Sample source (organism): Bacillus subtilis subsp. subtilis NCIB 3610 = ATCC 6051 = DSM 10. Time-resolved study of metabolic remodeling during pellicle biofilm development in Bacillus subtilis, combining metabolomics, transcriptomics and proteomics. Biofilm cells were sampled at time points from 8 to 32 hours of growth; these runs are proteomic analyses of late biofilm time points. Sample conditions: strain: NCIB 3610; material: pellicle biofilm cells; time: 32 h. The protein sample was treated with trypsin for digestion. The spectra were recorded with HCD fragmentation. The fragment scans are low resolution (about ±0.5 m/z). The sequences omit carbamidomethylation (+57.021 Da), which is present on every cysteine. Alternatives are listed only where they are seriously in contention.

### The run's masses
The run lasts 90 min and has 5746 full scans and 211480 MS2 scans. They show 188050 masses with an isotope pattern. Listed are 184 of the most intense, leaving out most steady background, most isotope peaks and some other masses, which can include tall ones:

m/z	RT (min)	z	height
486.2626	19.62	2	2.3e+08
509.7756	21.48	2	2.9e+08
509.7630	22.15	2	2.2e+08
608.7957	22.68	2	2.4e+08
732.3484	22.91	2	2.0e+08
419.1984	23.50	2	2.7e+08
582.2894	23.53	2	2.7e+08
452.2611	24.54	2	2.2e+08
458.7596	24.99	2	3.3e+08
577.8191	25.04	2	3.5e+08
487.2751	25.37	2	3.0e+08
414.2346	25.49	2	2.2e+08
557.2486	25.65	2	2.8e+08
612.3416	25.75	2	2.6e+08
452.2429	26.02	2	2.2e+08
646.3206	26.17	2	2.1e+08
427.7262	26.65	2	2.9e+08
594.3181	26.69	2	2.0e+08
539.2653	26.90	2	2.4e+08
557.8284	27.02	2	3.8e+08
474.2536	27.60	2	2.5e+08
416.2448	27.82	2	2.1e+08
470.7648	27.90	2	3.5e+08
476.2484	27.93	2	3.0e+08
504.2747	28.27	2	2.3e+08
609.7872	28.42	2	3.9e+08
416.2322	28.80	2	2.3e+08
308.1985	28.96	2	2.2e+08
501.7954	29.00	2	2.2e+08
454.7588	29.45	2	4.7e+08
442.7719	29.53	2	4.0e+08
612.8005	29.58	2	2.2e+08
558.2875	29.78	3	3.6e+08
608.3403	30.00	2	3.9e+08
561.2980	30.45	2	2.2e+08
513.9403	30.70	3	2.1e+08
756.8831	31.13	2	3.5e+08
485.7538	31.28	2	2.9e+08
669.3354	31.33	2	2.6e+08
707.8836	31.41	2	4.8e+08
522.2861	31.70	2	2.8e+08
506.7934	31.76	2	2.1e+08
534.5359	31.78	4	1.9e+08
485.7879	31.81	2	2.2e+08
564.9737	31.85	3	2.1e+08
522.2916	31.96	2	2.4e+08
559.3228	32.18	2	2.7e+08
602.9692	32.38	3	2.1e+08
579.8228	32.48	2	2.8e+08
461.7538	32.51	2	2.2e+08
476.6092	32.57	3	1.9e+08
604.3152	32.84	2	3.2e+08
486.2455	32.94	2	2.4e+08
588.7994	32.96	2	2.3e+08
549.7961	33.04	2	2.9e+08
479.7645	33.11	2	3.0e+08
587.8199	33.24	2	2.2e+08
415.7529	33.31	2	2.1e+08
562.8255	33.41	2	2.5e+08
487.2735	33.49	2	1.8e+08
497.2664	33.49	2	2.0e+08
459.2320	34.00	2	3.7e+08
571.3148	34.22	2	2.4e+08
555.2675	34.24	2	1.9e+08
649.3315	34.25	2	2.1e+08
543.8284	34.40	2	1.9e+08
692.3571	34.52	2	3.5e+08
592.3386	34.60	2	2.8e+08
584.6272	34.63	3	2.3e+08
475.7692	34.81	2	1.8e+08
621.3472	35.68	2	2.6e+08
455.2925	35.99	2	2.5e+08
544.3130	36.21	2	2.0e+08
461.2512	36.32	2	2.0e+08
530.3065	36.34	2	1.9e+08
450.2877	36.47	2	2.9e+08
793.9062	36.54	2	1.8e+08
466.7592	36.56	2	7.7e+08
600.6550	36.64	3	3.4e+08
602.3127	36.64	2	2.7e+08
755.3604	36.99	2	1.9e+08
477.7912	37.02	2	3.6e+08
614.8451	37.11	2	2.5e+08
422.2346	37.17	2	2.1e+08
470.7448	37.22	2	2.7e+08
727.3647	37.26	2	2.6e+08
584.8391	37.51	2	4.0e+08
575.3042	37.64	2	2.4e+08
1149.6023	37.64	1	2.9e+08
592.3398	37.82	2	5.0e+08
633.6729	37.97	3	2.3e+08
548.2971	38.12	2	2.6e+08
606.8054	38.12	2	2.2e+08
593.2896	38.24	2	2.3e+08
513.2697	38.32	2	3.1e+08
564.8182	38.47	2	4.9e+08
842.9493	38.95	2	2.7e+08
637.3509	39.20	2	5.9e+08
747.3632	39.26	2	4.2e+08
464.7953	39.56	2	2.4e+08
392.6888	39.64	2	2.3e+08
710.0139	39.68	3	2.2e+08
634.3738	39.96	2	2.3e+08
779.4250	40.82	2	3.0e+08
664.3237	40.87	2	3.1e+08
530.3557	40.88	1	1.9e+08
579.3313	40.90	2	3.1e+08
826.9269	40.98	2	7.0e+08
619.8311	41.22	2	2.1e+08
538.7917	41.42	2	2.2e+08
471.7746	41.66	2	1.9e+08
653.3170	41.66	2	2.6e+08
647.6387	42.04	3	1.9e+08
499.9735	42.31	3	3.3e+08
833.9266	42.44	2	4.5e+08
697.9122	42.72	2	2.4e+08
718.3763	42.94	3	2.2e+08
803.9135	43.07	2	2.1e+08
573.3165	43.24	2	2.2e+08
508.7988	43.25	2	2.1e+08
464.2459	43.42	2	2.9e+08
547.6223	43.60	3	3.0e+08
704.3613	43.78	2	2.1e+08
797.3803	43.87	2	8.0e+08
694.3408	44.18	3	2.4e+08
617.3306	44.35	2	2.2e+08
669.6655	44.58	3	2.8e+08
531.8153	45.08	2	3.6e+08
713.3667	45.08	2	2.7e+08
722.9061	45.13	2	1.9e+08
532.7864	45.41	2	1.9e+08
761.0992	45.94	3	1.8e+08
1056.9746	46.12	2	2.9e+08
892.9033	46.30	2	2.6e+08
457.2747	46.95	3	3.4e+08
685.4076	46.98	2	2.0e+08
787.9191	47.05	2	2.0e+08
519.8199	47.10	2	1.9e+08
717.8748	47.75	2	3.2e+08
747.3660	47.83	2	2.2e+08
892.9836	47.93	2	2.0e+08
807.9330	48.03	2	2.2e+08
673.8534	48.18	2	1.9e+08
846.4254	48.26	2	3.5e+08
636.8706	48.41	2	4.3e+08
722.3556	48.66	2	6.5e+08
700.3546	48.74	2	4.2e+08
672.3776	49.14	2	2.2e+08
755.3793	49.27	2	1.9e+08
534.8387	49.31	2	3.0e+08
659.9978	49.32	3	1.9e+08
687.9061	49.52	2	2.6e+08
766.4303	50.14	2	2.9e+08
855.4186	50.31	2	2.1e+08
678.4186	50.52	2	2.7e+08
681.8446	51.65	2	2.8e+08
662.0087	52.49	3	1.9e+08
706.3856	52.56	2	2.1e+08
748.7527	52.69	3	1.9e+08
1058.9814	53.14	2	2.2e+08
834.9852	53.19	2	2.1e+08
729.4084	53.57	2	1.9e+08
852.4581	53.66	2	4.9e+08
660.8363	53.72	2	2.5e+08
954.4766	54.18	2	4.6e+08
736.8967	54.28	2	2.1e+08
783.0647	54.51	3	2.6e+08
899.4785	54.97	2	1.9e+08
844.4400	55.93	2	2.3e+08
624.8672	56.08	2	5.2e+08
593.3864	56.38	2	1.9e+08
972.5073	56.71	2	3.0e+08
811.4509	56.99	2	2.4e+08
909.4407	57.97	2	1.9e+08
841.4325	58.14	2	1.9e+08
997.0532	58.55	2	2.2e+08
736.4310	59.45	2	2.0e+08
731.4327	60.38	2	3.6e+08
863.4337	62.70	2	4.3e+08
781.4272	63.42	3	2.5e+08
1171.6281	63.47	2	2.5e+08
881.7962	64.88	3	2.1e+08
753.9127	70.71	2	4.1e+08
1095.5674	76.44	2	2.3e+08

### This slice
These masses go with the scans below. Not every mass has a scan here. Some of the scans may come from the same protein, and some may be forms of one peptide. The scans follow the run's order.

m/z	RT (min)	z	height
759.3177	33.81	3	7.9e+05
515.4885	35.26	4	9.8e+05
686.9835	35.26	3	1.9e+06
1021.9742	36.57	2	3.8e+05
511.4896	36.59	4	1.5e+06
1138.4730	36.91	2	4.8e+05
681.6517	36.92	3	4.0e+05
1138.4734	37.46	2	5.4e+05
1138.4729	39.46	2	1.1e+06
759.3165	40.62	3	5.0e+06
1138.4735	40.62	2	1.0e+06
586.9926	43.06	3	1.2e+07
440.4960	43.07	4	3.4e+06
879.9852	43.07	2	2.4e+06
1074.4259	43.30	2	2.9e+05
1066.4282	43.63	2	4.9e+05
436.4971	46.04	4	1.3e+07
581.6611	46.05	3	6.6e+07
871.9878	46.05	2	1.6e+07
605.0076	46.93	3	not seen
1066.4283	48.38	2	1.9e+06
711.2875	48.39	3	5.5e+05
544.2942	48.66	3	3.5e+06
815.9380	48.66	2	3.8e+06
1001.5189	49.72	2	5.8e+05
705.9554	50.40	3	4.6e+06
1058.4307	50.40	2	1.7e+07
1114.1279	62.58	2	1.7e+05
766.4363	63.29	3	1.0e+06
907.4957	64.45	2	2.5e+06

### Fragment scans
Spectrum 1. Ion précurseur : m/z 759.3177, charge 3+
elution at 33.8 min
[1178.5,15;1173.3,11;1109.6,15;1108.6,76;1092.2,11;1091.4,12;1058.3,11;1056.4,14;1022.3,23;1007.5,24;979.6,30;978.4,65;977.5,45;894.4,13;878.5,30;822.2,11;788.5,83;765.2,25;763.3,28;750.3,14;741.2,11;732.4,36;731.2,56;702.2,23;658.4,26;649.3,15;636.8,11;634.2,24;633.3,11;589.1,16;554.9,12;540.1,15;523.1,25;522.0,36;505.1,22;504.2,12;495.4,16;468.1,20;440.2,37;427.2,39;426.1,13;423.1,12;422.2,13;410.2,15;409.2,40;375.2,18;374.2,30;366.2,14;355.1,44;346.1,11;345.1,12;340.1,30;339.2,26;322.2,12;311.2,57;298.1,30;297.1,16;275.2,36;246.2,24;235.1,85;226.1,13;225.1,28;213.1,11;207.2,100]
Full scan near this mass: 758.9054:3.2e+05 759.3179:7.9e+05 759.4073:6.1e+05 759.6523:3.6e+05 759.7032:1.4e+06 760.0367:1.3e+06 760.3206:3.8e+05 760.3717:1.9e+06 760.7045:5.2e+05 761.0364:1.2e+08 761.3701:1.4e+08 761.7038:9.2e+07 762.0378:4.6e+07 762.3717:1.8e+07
Proposed peptide: KMDENM[+15.9949]EFLEM[+15.9949]DPEMAQR - outside chance, 35%; alternatively KM[+15.9949]DENM[+15.9949]EFLEMDPEMAQR - outside chance, 35%; alternatively KM[+15.9949]DENMEFLEM[+15.9949]DPEMAQR - outside chance, 20%
The doubt is over which residue is modified.
Explained peaks for the leading candidate:
- 366.2: y6^2
- 374.2: y3
- 504.2: b4
- 505.1: y4
- 633.3: b10-H2O^2
- 634.2: y5
- 731.2: y6
- 765.2: b6
- 822.2: b13^2
- 894.4: b7
- 978.4: b16-H2O^2

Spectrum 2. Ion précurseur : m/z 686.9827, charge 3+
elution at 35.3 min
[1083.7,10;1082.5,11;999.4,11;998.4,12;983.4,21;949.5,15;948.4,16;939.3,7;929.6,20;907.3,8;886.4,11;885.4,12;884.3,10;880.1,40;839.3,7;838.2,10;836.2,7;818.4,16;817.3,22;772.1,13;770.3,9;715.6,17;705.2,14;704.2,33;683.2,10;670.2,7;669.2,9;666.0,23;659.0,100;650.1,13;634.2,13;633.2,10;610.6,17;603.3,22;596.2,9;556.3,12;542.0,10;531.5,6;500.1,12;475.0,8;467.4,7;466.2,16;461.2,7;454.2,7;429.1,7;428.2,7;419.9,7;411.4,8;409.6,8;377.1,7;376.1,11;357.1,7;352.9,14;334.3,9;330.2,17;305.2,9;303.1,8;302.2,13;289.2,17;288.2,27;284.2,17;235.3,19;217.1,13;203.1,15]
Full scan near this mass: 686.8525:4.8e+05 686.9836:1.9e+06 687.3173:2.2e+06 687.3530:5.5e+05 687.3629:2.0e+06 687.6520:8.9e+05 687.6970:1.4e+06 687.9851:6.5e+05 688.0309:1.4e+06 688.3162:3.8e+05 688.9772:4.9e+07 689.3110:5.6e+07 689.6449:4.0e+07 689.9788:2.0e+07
Proposed peptide: M[+15.9949]RSENFGCLMITHYQR - secure, 99%
Explained peaks:
- 302.2: y4^2
- 303.1: y2
- 352.9: y5^2
- 419.9: b7^2
- 466.2: y3
- 556.3: b9^2
- 603.3: y4
- 634.2: b5
- 704.2: y5
- 705.2: y5 13C
- 770.3: y12^2
- 817.3: y6
- 838.2: b7
- 839.3: b7 13C
- 948.4: y7
- 998.4: b8

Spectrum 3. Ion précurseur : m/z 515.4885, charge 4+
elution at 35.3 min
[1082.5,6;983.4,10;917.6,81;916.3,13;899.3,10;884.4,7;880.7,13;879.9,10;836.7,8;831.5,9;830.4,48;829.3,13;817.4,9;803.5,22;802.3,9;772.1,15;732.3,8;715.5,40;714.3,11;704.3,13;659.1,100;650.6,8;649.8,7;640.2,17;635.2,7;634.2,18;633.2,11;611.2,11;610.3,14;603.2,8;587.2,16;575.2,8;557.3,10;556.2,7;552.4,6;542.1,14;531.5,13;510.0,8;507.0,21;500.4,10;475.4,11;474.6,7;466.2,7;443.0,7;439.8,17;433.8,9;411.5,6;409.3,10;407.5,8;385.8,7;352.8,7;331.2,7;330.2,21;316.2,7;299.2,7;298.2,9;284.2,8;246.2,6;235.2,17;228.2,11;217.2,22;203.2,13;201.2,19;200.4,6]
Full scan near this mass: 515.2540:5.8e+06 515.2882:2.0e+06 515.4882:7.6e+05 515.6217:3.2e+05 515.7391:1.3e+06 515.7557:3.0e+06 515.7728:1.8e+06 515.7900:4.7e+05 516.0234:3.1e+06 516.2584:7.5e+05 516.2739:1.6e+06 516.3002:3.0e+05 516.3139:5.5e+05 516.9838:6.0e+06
The same neutral mass as scan 2, in a different charge state and at about the same time. Shared peaks include that scan's b5, b9^2, y3, y4, y5, y5^2 and y6.
Proposed peptide: M[+15.9949]RSENFGCLMITHYQR - probable, 90%
Explained peaks:
- 352.8: y5^2
- 409.3: y6^2
- 466.2: y3
- 531.5: y8^2
- 556.2: b9^2
- 557.3: y13^3
- 603.2: y4
- 634.2: b5
- 635.2: b5 13C
- 640.2: y10^2
- 704.3: y5
- 817.4: y6

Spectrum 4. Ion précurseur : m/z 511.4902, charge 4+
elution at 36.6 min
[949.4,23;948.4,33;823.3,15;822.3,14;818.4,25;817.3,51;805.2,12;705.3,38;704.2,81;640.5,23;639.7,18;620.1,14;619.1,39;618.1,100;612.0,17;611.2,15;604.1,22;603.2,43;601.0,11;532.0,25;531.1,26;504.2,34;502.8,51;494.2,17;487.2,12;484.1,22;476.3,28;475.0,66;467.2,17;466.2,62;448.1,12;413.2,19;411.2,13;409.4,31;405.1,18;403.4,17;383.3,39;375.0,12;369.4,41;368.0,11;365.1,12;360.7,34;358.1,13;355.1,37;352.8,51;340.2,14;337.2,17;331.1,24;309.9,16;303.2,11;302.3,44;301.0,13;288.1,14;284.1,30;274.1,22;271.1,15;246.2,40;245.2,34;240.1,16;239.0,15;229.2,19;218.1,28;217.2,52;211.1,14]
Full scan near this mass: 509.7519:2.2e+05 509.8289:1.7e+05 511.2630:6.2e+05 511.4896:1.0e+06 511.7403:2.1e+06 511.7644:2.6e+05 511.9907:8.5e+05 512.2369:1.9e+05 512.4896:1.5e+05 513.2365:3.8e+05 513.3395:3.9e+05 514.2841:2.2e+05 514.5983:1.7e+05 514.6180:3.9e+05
Against scan 3, this peptide measures about 15.99 Da lighter. The peaks in common include scan 3's y3, y4, y5, y5^2, y6, y6^2, y8^2 and y10^2. Moved by the same mass: scan 3's b5 to 618.1.
Proposed peptide: MRSENFGCLMITHYQR - secure, 99%
Explained peaks:
- 271.1: b2-NH3
- 288.1: b2
- 302.3: y4^2
- 352.8: y5^2
- 375.0: b3
- 383.3: b6^2
- 409.4: y6^2
- 448.1: y3-H2O
- 466.2: y3
- 467.2: y3 13C
- 504.2: b4
- 531.1: y8^2
- 603.2: y4
- 604.1: y4 13C
- 611.2: y9^2
- 618.1: b5
- 619.1: b5 13C
- 639.7: y10^2
- 704.2: y5
- 705.3: y5 13C
- 805.2: b7-NH3
- 817.3: y6
- 818.4: y6 13C
- 822.3: b7
- 948.4: y7
- 949.4: y7 13C

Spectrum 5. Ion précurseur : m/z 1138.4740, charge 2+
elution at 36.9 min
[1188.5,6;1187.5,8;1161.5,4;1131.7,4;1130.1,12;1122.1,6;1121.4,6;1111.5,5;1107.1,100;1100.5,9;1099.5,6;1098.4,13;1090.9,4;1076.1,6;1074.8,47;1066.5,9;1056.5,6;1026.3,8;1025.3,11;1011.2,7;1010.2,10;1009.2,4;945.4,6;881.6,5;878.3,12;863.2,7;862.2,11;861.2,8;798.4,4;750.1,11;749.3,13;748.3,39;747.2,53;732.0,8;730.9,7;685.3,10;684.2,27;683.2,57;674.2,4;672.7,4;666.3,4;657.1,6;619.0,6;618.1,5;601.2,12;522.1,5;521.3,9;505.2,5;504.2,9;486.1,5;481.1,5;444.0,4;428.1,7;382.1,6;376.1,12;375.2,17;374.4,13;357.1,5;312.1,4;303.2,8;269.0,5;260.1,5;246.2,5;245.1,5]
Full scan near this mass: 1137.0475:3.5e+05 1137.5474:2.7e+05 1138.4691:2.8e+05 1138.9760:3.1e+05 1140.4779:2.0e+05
Proposed peptide: KMDENMEFLEM[+15.9949]DPEM[+15.9949]AQR - secure, 99%
Explained peaks:
- 260.1: b2
- 303.2: y2
- 374.4: y3
- 375.2: b3
- 486.1: b4-H2O
- 504.2: b4
- 521.3: y4
- 601.2: b5-NH3
- 747.2: y6
- 861.2: b7-NH3
- 862.2: y7
- 863.2: y7 13C
- 878.3: b7
- 1025.3: b8
- 1026.3: b8 13C
- 1074.8: y17^2

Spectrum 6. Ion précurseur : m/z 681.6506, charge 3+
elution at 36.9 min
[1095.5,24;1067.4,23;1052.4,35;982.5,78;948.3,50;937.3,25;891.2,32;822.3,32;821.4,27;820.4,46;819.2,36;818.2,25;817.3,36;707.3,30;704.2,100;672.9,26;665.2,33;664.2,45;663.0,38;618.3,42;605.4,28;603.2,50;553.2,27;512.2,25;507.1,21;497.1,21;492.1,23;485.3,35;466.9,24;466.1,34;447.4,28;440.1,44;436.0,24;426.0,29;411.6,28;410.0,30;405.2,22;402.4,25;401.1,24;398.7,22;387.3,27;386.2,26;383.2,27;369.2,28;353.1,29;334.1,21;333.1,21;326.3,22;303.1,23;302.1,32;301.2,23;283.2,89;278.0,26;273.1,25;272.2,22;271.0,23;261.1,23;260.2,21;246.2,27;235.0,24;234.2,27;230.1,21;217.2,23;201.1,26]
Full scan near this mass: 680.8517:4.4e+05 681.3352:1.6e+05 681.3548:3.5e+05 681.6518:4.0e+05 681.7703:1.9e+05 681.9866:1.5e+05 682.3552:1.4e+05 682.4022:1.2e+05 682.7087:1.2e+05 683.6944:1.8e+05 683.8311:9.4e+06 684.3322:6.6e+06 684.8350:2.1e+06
Same neutral mass as scan 4, at another charge and at about the same time. Recurring here: that scan's b6^2, b7, y3, y4, y4^2, y5, y6 and y7.
Proposed peptide: MRSENFGCLMITHYQR - secure, 99%
Explained peaks:
- 260.2: a2
- 271.0: b2-NH3
- 302.1: y4^2
- 383.2: b6^2
- 411.6: b7^2
- 466.1: y3
- 492.1: b8^2
- 603.2: y4
- 618.3: b5
- 704.2: y5
- 817.3: y6
- 818.2: y6 13C
- 822.3: b7
- 948.3: y7
- 1095.5: b9

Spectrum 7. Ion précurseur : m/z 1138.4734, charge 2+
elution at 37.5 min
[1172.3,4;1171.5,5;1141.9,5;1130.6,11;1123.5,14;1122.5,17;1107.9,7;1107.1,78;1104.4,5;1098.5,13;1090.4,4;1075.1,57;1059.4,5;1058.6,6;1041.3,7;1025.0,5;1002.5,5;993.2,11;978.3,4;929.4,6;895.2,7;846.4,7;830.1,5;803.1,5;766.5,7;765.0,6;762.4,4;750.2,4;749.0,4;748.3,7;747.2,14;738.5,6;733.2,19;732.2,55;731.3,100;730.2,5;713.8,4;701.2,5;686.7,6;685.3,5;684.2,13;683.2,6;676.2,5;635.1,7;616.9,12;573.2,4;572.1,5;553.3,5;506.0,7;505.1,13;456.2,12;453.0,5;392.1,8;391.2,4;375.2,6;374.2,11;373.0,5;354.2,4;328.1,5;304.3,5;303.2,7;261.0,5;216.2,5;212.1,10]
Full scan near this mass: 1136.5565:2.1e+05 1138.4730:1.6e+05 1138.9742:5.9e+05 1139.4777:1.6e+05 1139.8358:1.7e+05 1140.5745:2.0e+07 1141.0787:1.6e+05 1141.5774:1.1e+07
Proposed peptide: KM[+15.9949]DENMEFLEM[+15.9949]DPEMAQR - uncertain, 60%; alternatively KMDENM[+15.9949]EFLEM[+15.9949]DPEMAQR - outside chance, 35%
The doubt is over which residue is modified.
Explained peaks for the leading candidate:
- 303.2: y2
- 373.0: b3-H2O
- 374.2: y3
- 391.2: b3
- 505.1: y4
- 731.3: y6
- 732.2: y6 13C
- 747.2: b6-H2O
- 846.4: y7
- 993.2: y8
- 1041.3: b8
- 1104.4: y9-H2O
- 1122.5: y9
- 1123.5: y9 13C

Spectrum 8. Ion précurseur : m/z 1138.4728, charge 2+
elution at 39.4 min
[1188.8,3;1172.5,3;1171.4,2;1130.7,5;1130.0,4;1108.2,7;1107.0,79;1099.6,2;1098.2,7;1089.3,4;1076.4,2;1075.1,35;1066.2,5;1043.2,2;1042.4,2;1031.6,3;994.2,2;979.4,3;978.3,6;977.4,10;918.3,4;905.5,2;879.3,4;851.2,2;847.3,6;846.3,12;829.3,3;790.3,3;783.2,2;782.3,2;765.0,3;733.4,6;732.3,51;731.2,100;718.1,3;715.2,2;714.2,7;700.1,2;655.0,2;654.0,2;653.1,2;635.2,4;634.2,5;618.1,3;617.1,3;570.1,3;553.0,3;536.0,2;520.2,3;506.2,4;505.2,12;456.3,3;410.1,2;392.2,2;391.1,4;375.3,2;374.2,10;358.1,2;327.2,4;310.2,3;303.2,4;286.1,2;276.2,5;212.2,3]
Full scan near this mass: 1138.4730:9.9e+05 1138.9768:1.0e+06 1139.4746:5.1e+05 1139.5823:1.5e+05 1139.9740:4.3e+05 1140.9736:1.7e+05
Proposed peptide: KM[+15.9949]DENM[+15.9949]EFLEMDPEMAQR - favoured, 80%; alternatively KM[+15.9949]DENMEFLEM[+15.9949]DPEMAQR - outside chance, 10%; alternatively KMDENM[+15.9949]EFLEM[+15.9949]DPEMAQR - outside chance, 10%
The doubt is over which residue is modified.
Explained peaks for the leading candidate:
- 276.2: b2
- 286.1: y2-NH3
- 303.2: y2
- 374.2: y3
- 375.3: y3 13C
- 391.1: b3
- 505.2: y4
- 506.2: y4 13C
- 520.2: b4
- 731.2: y6
- 732.3: y6 13C
- 829.3: y7-NH3
- 846.3: y7
- 847.3: y7 13C
- 977.4: y8
- 978.3: y8 13C

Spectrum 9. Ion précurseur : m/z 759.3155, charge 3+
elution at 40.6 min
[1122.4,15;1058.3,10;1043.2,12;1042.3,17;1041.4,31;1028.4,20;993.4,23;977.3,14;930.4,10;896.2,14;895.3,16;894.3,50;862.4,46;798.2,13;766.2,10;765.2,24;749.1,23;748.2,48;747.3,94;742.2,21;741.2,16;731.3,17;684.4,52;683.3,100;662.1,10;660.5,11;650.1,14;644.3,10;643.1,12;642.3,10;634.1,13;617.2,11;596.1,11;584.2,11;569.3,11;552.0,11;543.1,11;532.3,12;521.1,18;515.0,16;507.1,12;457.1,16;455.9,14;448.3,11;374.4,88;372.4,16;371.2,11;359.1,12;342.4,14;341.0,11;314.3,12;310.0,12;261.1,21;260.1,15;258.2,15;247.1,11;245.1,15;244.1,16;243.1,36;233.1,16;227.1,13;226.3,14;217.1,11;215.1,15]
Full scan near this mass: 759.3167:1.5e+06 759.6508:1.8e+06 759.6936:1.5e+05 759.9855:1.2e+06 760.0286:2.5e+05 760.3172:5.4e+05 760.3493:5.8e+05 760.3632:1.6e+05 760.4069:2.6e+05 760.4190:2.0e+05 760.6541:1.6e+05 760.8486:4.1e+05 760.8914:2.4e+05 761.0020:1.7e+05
Proposed peptide: KM[+15.9949]DENMEFLEMDPEM[+15.9949]AQR - probable, 90%; alternatively KMDENM[+15.9949]EFLEMDPEM[+15.9949]AQR - outside chance, 5%
The doubt is over which residue is modified.
Explained peaks for the leading candidate:
- 261.1: y4^2 or b4^2
- 374.4: y3 or y6^2
- 521.1: y4 or b8^2
- 617.2: b5-NH3
- 634.1: b5
- 642.3: b10^2
- 650.1: y5
- 747.3: y6
- 748.2: y6 13C
- 765.2: b6 or b12^2
- 862.4: y7
- 894.3: b7
- 895.3: b7 13C
- 993.4: y8
- 1041.4: b8
- 1042.3: b8 13C
- 1122.4: y9

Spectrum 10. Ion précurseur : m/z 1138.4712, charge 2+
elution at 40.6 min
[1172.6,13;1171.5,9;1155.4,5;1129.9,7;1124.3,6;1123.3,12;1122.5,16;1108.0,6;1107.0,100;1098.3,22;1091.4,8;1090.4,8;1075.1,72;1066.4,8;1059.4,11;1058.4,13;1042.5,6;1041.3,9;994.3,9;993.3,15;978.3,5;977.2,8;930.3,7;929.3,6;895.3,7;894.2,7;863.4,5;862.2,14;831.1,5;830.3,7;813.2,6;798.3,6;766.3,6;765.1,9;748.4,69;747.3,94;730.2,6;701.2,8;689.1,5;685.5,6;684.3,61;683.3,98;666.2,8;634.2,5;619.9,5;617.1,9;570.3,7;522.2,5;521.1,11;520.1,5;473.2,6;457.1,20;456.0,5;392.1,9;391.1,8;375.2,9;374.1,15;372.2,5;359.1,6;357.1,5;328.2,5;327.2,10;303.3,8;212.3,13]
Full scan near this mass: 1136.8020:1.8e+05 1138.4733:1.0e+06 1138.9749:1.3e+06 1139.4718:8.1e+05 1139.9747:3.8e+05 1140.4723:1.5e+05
The same neutral mass as scan 9, at another charge and at about the same time. The peaks in common include that scan's b5, b7, b8, y6, y8 and y9.
Proposed peptide: KM[+15.9949]DENMEFLEMDPEM[+15.9949]AQR - probable, 95%; alternatively KMDENM[+15.9949]EFLEMDPEM[+15.9949]AQR - outside chance, 5%
The doubt is over which residue is modified.
Explained peaks for the leading candidate:
- 303.3: y2
- 357.1: y3-NH3
- 374.1: y3
- 391.1: b3
- 520.1: b4
- 521.1: y4
- 522.2: y4 13C
- 617.1: b5-NH3
- 634.2: b5
- 730.2: y6-NH3
- 747.3: y6
- 765.1: b6
- 766.3: b6 13C
- 894.2: b7
- 993.3: y8
- 994.3: y8 13C
- 1041.3: b8
- 1042.5: b8 13C
- 1122.5: y9
- 1123.3: y9 13C

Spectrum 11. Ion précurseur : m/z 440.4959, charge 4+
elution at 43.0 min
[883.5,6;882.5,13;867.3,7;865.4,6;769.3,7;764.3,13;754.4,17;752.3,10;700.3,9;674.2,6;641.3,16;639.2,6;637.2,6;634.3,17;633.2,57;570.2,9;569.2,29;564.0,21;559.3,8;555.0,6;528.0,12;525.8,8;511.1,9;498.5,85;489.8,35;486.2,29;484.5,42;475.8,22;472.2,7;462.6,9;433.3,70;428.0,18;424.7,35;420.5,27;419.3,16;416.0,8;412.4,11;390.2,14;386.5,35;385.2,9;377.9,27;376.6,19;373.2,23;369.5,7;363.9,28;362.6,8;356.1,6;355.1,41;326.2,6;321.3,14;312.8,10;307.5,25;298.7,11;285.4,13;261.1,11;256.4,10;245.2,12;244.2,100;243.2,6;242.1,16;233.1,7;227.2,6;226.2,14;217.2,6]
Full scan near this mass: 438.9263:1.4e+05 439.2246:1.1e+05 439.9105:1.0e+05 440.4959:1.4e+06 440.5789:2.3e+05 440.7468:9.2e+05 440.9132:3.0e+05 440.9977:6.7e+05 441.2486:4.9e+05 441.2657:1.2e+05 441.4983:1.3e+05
Proposed peptide: KRNEILQLMM[+15.9949]IEPK - probable, 95%
Explained peaks:
- 244.2: y2
- 321.3: b5^2
- 355.1: y3-H2O
- 373.2: y3
- 377.9: b6^2
- 486.2: y4
- 498.5: b8^2
- 564.0: b9^2
- 633.2: y5
- 634.3: y5 13C
- 637.2: b10^2
- 641.3: b5
- 754.4: b6
- 764.3: y6
- 865.4: b7-NH3
- 882.5: b7
- 883.5: b7 13C

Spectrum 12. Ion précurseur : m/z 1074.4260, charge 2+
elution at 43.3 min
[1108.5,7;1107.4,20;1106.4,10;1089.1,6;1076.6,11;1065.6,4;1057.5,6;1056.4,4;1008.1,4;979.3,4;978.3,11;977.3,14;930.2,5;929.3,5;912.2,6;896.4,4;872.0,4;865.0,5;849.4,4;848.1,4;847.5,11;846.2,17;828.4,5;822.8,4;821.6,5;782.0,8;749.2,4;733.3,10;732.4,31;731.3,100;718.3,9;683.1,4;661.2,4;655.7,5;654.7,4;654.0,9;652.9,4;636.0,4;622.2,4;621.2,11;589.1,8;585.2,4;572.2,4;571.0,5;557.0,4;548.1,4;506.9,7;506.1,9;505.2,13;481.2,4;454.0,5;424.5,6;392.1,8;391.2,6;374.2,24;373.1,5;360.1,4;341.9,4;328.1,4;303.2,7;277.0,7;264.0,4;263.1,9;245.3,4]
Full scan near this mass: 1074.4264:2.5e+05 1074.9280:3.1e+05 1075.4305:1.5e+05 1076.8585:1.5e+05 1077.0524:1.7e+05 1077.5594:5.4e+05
Against scan 10, the neutral mass is about 128.09 Da lighter. Recurring here: that scan's y2 and y3. Shifted by that mass: scan 10's b3 to 263.1 (b2 here), b4 to 392.1 (b3 here).
Proposed peptide: M[+15.9949]DENM[+15.9949]EFLEMDPEMAQR - secure, 99%
Explained peaks:
- 263.1: b2
- 303.2: y2
- 374.2: y3
- 392.1: b3
- 505.2: y4
- 731.3: y6
- 732.4: y6 13C
- 828.4: y7-H2O
- 846.2: y7
- 912.2: b7-NH3
- 929.3: b7
- 977.3: y8
- 978.3: y8 13C
- 1106.4: y9

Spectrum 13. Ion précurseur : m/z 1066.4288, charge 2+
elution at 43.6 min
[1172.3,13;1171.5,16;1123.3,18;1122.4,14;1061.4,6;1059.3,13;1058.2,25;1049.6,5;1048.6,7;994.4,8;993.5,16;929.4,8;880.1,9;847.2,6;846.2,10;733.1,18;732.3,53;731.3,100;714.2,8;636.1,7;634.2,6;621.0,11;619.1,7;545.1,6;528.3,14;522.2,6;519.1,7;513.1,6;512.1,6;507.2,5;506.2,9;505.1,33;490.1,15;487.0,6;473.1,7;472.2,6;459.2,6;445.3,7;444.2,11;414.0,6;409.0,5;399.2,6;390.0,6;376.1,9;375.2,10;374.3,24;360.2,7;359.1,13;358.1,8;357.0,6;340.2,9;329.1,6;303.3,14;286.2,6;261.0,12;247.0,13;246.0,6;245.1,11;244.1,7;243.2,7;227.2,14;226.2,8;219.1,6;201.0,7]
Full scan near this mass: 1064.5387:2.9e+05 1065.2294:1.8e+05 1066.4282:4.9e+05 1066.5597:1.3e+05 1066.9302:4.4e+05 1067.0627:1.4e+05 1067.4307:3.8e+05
Relative to scan 12, this peptide measures about 15.99 Da lighter. The peaks in common include that scan's y2, y3, y4, y6 and y7. Moved by the same mass: scan 12's b2 to 247.0.
Proposed peptide: MDENMEFLEM[+15.9949]DPEMAQR - secure, 99%
Explained peaks:
- 219.1: a2
- 247.0: b2
- 303.3: y2
- 358.1: b3-H2O
- 374.3: y3
- 472.2: b4-H2O
- 473.1: b4-NH3
- 490.1: b4
- 505.1: y4
- 506.2: y4 13C
- 621.0: b5
- 634.2: y5
- 714.2: y6-NH3
- 731.3: y6
- 732.3: y6 13C
- 846.2: y7
- 847.2: y7 13C
- 880.1: b7-NH3
- 993.5: y8
- 994.4: y8 13C
- 1122.4: y9

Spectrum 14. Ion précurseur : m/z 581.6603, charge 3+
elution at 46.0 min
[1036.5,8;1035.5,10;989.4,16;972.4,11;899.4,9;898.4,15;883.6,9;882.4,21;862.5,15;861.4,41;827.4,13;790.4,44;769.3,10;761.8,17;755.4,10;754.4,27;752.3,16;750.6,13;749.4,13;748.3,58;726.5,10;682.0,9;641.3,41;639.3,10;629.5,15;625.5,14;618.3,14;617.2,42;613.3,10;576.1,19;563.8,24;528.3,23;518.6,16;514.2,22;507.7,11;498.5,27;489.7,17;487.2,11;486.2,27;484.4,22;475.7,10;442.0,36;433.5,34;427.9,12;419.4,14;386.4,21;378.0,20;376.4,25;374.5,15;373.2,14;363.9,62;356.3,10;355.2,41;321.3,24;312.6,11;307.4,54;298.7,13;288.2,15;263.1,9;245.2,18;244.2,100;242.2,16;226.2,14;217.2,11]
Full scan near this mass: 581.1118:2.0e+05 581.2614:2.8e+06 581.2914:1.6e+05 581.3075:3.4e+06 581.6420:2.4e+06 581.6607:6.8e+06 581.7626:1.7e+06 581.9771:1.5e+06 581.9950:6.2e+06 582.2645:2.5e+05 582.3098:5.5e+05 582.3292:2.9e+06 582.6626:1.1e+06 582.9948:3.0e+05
Compared with scan 11, the neutral mass is about 16.00 Da lighter. Recurring here: that scan's b5^2, b6, b7, b8^2, b9^2, y2, y3 and y4. Shifted by that mass, divided by the ion's charge: that scan's b10^2 to 629.5, y5 to 617.2, y6 to 748.3.
Proposed peptide: KRNEILQLMMIEPK - secure, 99%
Explained peaks:
- 244.2: y2
- 321.3: b5^2
- 373.2: y3
- 442.0: b7^2
- 486.2: y4
- 487.2: y4 13C
- 498.5: b8^2
- 528.3: b4
- 563.8: b9^2
- 613.3: a5
- 617.2: y5
- 618.3: y5 13C
- 629.5: b10^2
- 641.3: b5
- 748.3: y6
- 749.4: y6 13C
- 750.6: b12^2
- 754.4: b6
- 755.4: b6 13C
- 790.4: b13-H2O^2 or b13-NH3^2
- 861.4: y7
- 862.5: y7 13C
- 882.4: b7
- 972.4: y8-NH3
- 989.4: y8

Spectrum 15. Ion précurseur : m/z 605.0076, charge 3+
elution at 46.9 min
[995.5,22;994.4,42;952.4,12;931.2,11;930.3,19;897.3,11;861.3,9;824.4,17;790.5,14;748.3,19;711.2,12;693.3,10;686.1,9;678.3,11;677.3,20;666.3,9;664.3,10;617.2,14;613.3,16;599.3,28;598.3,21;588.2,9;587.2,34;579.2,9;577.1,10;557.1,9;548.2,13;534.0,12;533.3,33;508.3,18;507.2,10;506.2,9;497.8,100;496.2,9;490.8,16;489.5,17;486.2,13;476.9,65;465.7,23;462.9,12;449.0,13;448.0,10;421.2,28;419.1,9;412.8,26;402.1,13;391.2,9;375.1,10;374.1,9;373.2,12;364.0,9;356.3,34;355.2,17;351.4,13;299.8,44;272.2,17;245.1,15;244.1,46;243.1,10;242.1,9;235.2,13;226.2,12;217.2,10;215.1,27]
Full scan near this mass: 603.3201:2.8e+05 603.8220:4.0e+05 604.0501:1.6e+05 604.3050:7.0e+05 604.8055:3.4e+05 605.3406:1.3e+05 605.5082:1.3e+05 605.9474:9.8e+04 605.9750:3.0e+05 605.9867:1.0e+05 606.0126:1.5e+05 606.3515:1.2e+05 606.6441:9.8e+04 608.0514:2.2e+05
Relative to scan 14, this peptide measures about 70.04 Da heavier. Recurring here: scan 14's y2, y3, y4, y5, y6 and y7. Moved by the same mass, divided by the ion's charge: scan 14's b4 to 598.3, b5^2 to 356.3, b6 to 824.4, b7^2 to 476.9, b8^2 to 533.3.
Proposed peptide: K[+70.0419]RNEILQLMMIEPK - favoured, 80%
Explained peaks:
- 235.2: b3^2
- 244.1: y2
- 299.8: b4^2
- 355.2: b2
- 356.3: b5^2
- 373.2: y3
- 412.8: b6^2
- 476.9: b7^2
- 486.2: y4
- 533.3: b8^2
- 598.3: b4
- 617.2: y5
- 748.3: y6
- 824.4: b6
- 861.3: y7

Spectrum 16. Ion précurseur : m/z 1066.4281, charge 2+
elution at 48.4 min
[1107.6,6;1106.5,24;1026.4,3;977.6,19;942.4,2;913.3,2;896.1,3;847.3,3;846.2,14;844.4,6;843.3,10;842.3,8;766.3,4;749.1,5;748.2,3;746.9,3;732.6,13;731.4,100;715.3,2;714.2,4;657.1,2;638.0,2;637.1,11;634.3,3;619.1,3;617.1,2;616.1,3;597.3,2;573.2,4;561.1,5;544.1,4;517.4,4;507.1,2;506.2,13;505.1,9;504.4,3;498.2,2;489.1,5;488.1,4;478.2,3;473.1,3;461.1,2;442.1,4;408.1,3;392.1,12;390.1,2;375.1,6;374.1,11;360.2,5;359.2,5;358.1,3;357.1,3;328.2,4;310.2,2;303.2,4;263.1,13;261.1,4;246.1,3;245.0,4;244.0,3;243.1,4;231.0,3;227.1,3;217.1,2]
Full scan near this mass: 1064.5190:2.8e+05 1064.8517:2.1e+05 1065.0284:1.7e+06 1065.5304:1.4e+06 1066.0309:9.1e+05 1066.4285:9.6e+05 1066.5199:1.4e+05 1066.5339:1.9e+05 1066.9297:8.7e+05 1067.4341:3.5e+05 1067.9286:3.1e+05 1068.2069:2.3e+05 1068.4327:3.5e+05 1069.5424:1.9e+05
The same precursor as scan 13, but 5 min later. A modification may sit on another residue here, which would move the fragments between the two sites. The peaks in common include scan 13's y2, y4, y5, y6 and y7.
Proposed peptide: M[+15.9949]DENMEFLEMDPEMAQR - secure, 99%
Explained peaks:
- 245.0: b2-H2O
- 263.1: b2
- 303.2: y2
- 357.1: y3-NH3
- 374.1: y3 or b3-H2O
- 392.1: b3
- 478.2: a4
- 489.1: b4-NH3
- 505.1: y4
- 506.2: b4
- 507.1: b4 13C
- 619.1: b5-H2O
- 634.3: y5
- 637.1: b5
- 638.0: b5 13C
- 731.4: y6
- 748.2: b6-H2O
- 749.1: b6-NH3
- 766.3: b6
- 846.2: y7
- 847.3: y7 13C
- 913.3: b7
- 977.6: y8
- 1026.4: b8
- 1106.5: y9
- 1107.6: y9 13C

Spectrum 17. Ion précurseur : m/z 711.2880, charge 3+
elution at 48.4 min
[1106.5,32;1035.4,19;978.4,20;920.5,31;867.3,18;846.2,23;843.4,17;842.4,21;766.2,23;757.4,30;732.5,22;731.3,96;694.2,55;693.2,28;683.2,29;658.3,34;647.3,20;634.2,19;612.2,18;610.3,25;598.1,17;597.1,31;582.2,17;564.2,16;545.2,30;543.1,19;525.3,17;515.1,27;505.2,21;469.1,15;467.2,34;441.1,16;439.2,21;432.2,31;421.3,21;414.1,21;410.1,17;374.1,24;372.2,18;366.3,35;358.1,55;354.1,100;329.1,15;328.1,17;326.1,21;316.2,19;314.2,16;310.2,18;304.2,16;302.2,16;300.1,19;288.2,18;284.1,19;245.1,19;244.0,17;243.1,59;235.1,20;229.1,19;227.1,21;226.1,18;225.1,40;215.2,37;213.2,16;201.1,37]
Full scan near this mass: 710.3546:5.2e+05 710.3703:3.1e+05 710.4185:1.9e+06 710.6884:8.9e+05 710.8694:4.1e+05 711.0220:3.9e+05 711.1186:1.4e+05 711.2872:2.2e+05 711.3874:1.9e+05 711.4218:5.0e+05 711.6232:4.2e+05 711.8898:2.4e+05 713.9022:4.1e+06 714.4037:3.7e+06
The same neutral mass as scan 16, in a different charge state and at about the same time. Recurring here: that scan's b6, y4, y5, y6, y7 and y9.
Proposed peptide: M[+15.9949]DENMEFLEMDPEMAQR - uncertain, 50%; alternatively MDENM[+15.9949]EFLEMDPEMAQR - uncertain, 45%
The doubt is over which residue is modified.
Explained peaks for the leading candidate:
- 235.1: a2
- 245.1: b2-H2O
- 366.3: y6^2
- 374.1: y3
- 505.2: y4
- 610.3: y10^2
- 634.2: y5
- 731.3: y6
- 732.5: y6 13C
- 766.2: b6
- 846.2: y7
- 1106.5: y9

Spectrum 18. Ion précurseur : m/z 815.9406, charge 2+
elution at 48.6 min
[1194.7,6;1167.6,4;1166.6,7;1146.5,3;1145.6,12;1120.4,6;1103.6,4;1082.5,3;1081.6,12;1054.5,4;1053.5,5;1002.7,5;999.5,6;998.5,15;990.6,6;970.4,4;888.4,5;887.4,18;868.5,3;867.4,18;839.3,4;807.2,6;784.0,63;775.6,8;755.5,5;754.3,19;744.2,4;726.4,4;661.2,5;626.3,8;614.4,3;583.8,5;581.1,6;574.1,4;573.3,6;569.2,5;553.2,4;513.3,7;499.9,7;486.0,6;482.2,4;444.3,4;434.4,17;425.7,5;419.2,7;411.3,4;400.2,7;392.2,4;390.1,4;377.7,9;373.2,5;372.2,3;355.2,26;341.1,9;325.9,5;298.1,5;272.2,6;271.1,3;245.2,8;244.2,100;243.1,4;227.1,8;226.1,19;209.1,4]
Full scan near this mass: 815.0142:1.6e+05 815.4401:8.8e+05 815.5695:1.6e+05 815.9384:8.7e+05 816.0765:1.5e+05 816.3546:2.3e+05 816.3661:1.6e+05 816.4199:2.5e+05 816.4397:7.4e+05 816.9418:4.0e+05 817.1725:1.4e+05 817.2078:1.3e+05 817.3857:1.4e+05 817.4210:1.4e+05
Against scan 11, the neutral mass is about 128.09 Da lighter. The peaks in common include scan 11's y2 and y3. Moved by the same mass, divided by the ion's charge: that scan's b5 to 513.3 (b4 here), b6 to 626.3 (b5 here), b7 to 754.3 (b6 here), b8^2 to 434.4 (b7^2 here).
Proposed peptide: RNEILQLMM[+15.9949]IEPK - secure, 98%
Explained peaks:
- 226.1: y2-H2O
- 243.1: a2
- 244.2: y2
- 271.1: b2
- 355.2: y3-H2O
- 372.2: a3
- 373.2: y3
- 377.7: b6^2
- 400.2: b3
- 434.4: b7^2
- 513.3: b4
- 626.3: b5
- 726.4: a6
- 754.3: b6
- 755.5: b6 13C
- 867.4: b7
- 868.5: b7 13C
- 998.5: b8
- 999.5: b8 13C
- 1145.6: b9
- 1146.5: b9 13C

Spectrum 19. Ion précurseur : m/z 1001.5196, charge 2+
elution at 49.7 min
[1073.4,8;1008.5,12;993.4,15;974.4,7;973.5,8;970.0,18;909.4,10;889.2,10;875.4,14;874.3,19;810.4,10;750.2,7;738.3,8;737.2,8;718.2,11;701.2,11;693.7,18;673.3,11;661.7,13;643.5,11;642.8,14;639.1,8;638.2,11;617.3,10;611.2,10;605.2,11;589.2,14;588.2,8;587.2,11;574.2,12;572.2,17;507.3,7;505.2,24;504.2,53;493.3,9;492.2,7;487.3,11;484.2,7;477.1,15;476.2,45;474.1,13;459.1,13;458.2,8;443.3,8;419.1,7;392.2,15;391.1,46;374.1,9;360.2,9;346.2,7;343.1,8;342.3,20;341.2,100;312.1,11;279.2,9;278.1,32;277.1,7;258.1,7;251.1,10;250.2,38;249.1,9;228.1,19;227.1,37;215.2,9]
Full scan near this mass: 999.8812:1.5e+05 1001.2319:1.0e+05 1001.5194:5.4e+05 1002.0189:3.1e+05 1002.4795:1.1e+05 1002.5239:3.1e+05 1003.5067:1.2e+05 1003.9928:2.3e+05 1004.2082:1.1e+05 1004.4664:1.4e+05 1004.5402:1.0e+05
Proposed peptide: LLNYITPDVVHVMM[+15.9949]QGR - favoured, 70%; alternatively LLNYITPDVVHVM[+15.9949]MQGR - outside chance, 25%
The doubt is over which residue is modified.
Explained peaks for the leading candidate:
- 215.2: y2-NH3
- 227.1: b2
- 341.2: b3
- 360.2: y3
- 476.2: a4
- 487.3: b4-NH3 or y8^2
- 504.2: b4
- 505.2: b4 13C
- 507.3: y4
- 589.2: a5
- 617.3: b5
- 638.2: y5
- 642.8: y11^2
- 701.2: b6-NH3
- 718.2: b6
- 737.2: y6
- 750.2: y13^2
- 874.3: y7
- 973.5: y8

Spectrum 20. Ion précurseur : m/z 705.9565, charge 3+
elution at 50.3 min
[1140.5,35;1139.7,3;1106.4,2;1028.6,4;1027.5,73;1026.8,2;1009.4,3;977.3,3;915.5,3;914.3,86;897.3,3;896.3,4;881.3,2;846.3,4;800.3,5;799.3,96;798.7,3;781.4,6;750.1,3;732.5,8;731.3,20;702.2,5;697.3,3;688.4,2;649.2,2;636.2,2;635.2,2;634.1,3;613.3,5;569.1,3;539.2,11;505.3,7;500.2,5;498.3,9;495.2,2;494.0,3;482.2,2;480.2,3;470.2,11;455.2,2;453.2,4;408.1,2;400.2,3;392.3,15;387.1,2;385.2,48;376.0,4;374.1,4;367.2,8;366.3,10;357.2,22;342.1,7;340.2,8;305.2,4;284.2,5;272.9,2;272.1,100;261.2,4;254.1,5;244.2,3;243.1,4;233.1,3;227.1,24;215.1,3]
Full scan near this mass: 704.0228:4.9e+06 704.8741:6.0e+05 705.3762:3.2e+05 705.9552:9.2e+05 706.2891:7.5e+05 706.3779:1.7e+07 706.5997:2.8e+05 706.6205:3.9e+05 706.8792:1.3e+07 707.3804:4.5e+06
Compared with scan 16, this peptide measures about 15.99 Da lighter. Shared peaks include that scan's y4, y6, y7, y8 and y9. Shifted by that mass: that scan's b3 to 376.0, b6 to 750.1.
Proposed peptide: MDENMEFLEMDPEMAQR - probable, 90%
Explained peaks:
- 357.2: y3-NH3
- 366.3: y6^2
- 374.1: y3
- 376.0: b3
- 505.3: y4
- 731.3: y6
- 732.5: y6 13C
- 750.1: b6
- 846.3: y7
- 977.3: y8
- 1106.4: y9

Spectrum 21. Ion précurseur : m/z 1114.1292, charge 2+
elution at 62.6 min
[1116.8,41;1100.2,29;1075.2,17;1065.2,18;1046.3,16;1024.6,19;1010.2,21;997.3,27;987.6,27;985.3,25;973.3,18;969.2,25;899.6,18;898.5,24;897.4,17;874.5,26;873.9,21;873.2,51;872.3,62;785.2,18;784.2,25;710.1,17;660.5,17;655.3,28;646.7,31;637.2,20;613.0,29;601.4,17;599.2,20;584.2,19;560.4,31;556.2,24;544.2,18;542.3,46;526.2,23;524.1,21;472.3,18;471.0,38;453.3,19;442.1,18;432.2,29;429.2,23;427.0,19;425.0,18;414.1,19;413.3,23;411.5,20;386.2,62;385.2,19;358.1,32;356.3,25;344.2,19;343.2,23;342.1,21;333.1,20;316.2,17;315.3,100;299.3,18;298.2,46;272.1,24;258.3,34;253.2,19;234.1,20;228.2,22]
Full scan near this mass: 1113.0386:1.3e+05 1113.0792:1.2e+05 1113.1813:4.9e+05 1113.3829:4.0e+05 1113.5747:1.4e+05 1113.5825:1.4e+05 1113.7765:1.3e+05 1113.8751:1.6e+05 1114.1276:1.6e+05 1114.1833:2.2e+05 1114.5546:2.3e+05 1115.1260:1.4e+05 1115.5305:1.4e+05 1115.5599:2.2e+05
Proposed peptide: IAILDEIDSGLDIDALKVVSK - probable, 90%
Explained peaks:
- 234.1: y2
- 298.2: b3
- 333.1: y3
- 411.5: b4
- 432.2: y4
- 526.2: b5
- 560.4: y5
- 637.2: b6-H2O
- 655.3: b6

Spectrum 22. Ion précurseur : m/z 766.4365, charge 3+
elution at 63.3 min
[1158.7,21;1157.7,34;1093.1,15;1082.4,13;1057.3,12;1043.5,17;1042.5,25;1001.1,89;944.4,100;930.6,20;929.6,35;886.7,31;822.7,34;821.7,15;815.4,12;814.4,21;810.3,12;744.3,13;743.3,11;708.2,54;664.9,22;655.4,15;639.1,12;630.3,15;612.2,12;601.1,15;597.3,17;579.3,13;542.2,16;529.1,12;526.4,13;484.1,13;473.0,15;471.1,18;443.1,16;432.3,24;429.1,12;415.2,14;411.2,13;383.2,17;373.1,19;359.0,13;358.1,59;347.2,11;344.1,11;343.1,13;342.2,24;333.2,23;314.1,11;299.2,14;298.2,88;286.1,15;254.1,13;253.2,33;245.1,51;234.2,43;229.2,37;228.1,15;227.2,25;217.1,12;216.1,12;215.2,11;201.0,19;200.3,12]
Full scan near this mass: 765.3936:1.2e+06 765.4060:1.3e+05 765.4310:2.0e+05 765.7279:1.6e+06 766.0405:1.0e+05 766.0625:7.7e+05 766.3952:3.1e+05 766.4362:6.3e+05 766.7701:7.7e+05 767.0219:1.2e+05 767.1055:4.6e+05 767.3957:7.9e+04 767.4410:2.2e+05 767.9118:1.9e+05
Compared with scan 21, the neutral mass is about 70.04 Da heavier. The peaks in common include scan 21's b3, b4, b5, b6, y2, y3 and y4.
Proposed peptide: IAILDEIDSGLDIDALK[+70.0419]VVSK - probable, 85%
Explained peaks:
- 216.1: y2-H2O
- 234.2: y2
- 298.2: b3
- 333.2: y3
- 411.2: b4
- 432.3: y4
- 526.4: b5
- 579.3: y10^2
- 655.4: b6
- 708.2: y13^2
- 814.4: y7
- 815.4: y7 13C
- 886.7: y16^2
- 929.6: y8
- 930.6: y8 13C
- 944.4: y17^2
- 1042.5: y9
- 1043.5: y9 13C
- 1057.3: y19^2
- 1157.7: y10
- 1158.7: y10 13C

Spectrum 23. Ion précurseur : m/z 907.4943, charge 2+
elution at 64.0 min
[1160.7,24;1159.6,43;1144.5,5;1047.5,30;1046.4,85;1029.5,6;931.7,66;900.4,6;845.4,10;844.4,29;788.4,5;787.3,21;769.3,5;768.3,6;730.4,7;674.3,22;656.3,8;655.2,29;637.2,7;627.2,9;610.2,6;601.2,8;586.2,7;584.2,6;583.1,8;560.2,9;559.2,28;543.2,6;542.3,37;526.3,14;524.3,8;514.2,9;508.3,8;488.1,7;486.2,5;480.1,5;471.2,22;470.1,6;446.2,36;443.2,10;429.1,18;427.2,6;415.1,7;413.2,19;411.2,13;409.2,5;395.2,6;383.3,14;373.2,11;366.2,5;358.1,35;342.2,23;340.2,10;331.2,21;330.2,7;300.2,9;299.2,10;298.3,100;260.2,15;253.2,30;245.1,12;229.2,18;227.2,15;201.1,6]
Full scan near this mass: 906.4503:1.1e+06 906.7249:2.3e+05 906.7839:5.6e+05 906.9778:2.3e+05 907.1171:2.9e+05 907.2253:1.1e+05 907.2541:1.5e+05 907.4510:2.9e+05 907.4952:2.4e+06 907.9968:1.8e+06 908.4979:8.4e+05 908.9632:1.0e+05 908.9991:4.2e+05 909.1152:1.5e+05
Against scan 21, this peptide measures about 413.27 Da lighter. Shared peaks include that scan's b3, b4, b5 and b6.
Proposed peptide: IAILDEIDSGLDIDALK - secure, 99%
Explained peaks:
- 260.2: y2
- 298.3: b3
- 331.2: y3
- 383.3: a4
- 411.2: b4
- 429.1: y4-NH3
- 446.2: y4
- 508.3: b5-H2O
- 526.3: b5
- 542.3: y5-NH3
- 543.2: y5-NH3 13C
- 559.2: y5
- 560.2: y5 13C
- 637.2: b6-H2O
- 655.2: b6
- 674.3: y6
- 768.3: b7
- 787.3: y7
- 788.4: y7 13C
- 844.4: y8
- 845.4: y8 13C
- 931.7: y9
- 1029.5: y10-NH3
- 1046.4: y10
- 1047.5: y10 13C
- 1159.6: y11
- 1160.7: y11 13C

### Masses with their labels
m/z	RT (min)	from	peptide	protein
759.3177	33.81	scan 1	KMDENM[+15.9949]EFLEM[+15.9949]DPEMAQR (site uncertain)	sufC
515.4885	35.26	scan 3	M[+15.9949]RSENFGCLMITHYQR	sufC
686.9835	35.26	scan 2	M[+15.9949]RSENFGCLMITHYQR	sufC
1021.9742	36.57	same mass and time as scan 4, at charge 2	MRSENFGCLMITHYQR	sufC
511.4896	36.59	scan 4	MRSENFGCLMITHYQR	sufC
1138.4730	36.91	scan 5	KMDENMEFLEM[+15.9949]DPEM[+15.9949]AQR	sufC
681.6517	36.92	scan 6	MRSENFGCLMITHYQR	sufC
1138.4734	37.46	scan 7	KM[+15.9949]DENMEFLEM[+15.9949]DPEMAQR (site uncertain)	sufC
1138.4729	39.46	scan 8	KM[+15.9949]DENM[+15.9949]EFLEMDPEMAQR (site uncertain)	sufC
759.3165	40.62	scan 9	KM[+15.9949]DENMEFLEMDPEM[+15.9949]AQR (site uncertain)	sufC
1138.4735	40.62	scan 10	KM[+15.9949]DENMEFLEMDPEM[+15.9949]AQR (site uncertain)	sufC
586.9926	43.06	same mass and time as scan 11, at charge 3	KRNEILQLMM[+15.9949]IEPK	sufC
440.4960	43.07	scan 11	KRNEILQLMM[+15.9949]IEPK	sufC
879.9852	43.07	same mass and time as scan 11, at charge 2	KRNEILQLMM[+15.9949]IEPK	sufC
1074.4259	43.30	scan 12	M[+15.9949]DENM[+15.9949]EFLEMDPEMAQR	sufC
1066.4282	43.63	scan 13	MDENMEFLEM[+15.9949]DPEMAQR	sufC
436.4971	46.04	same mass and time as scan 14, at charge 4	KRNEILQLMMIEPK	sufC
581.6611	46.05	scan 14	KRNEILQLMMIEPK	sufC
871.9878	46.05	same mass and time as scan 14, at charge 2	KRNEILQLMMIEPK	sufC
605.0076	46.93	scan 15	K[+70.0419]RNEILQLMMIEPK (uncertain)	sufC, if the peptide is right
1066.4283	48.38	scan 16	M[+15.9949]DENMEFLEMDPEMAQR	sufC
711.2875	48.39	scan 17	M[+15.9949]DENMEFLEMDPEMAQR (site uncertain)	sufC
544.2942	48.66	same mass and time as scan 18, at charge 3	RNEILQLMM[+15.9949]IEPK	sufC
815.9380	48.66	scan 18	RNEILQLMM[+15.9949]IEPK	sufC
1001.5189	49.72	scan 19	LLNYITPDVVHVMM[+15.9949]QGR (site uncertain)	sufC
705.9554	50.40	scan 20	MDENMEFLEMDPEMAQR	sufC
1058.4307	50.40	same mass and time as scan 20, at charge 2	MDENMEFLEMDPEMAQR	sufC
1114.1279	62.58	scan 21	IAILDEIDSGLDIDALKVVSK	sufC
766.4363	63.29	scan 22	IAILDEIDSGLDIDALK[+70.0419]VVSK	sufC
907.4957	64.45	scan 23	IAILDEIDSGLDIDALK	sufC

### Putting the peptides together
- Scans 1, 2, 3, 4, 5, 6, 7, 8, 9, 10, 11, 12, 13, 14, 16, 17, 18, 19, 20, 21, 22 and 23: 8 peptides of Vegetative protein 296 (sufC, P80866). These scans cover residues 125-142, 154-188 and 193-225 of its 261 residues. Scan 15 may belong here too.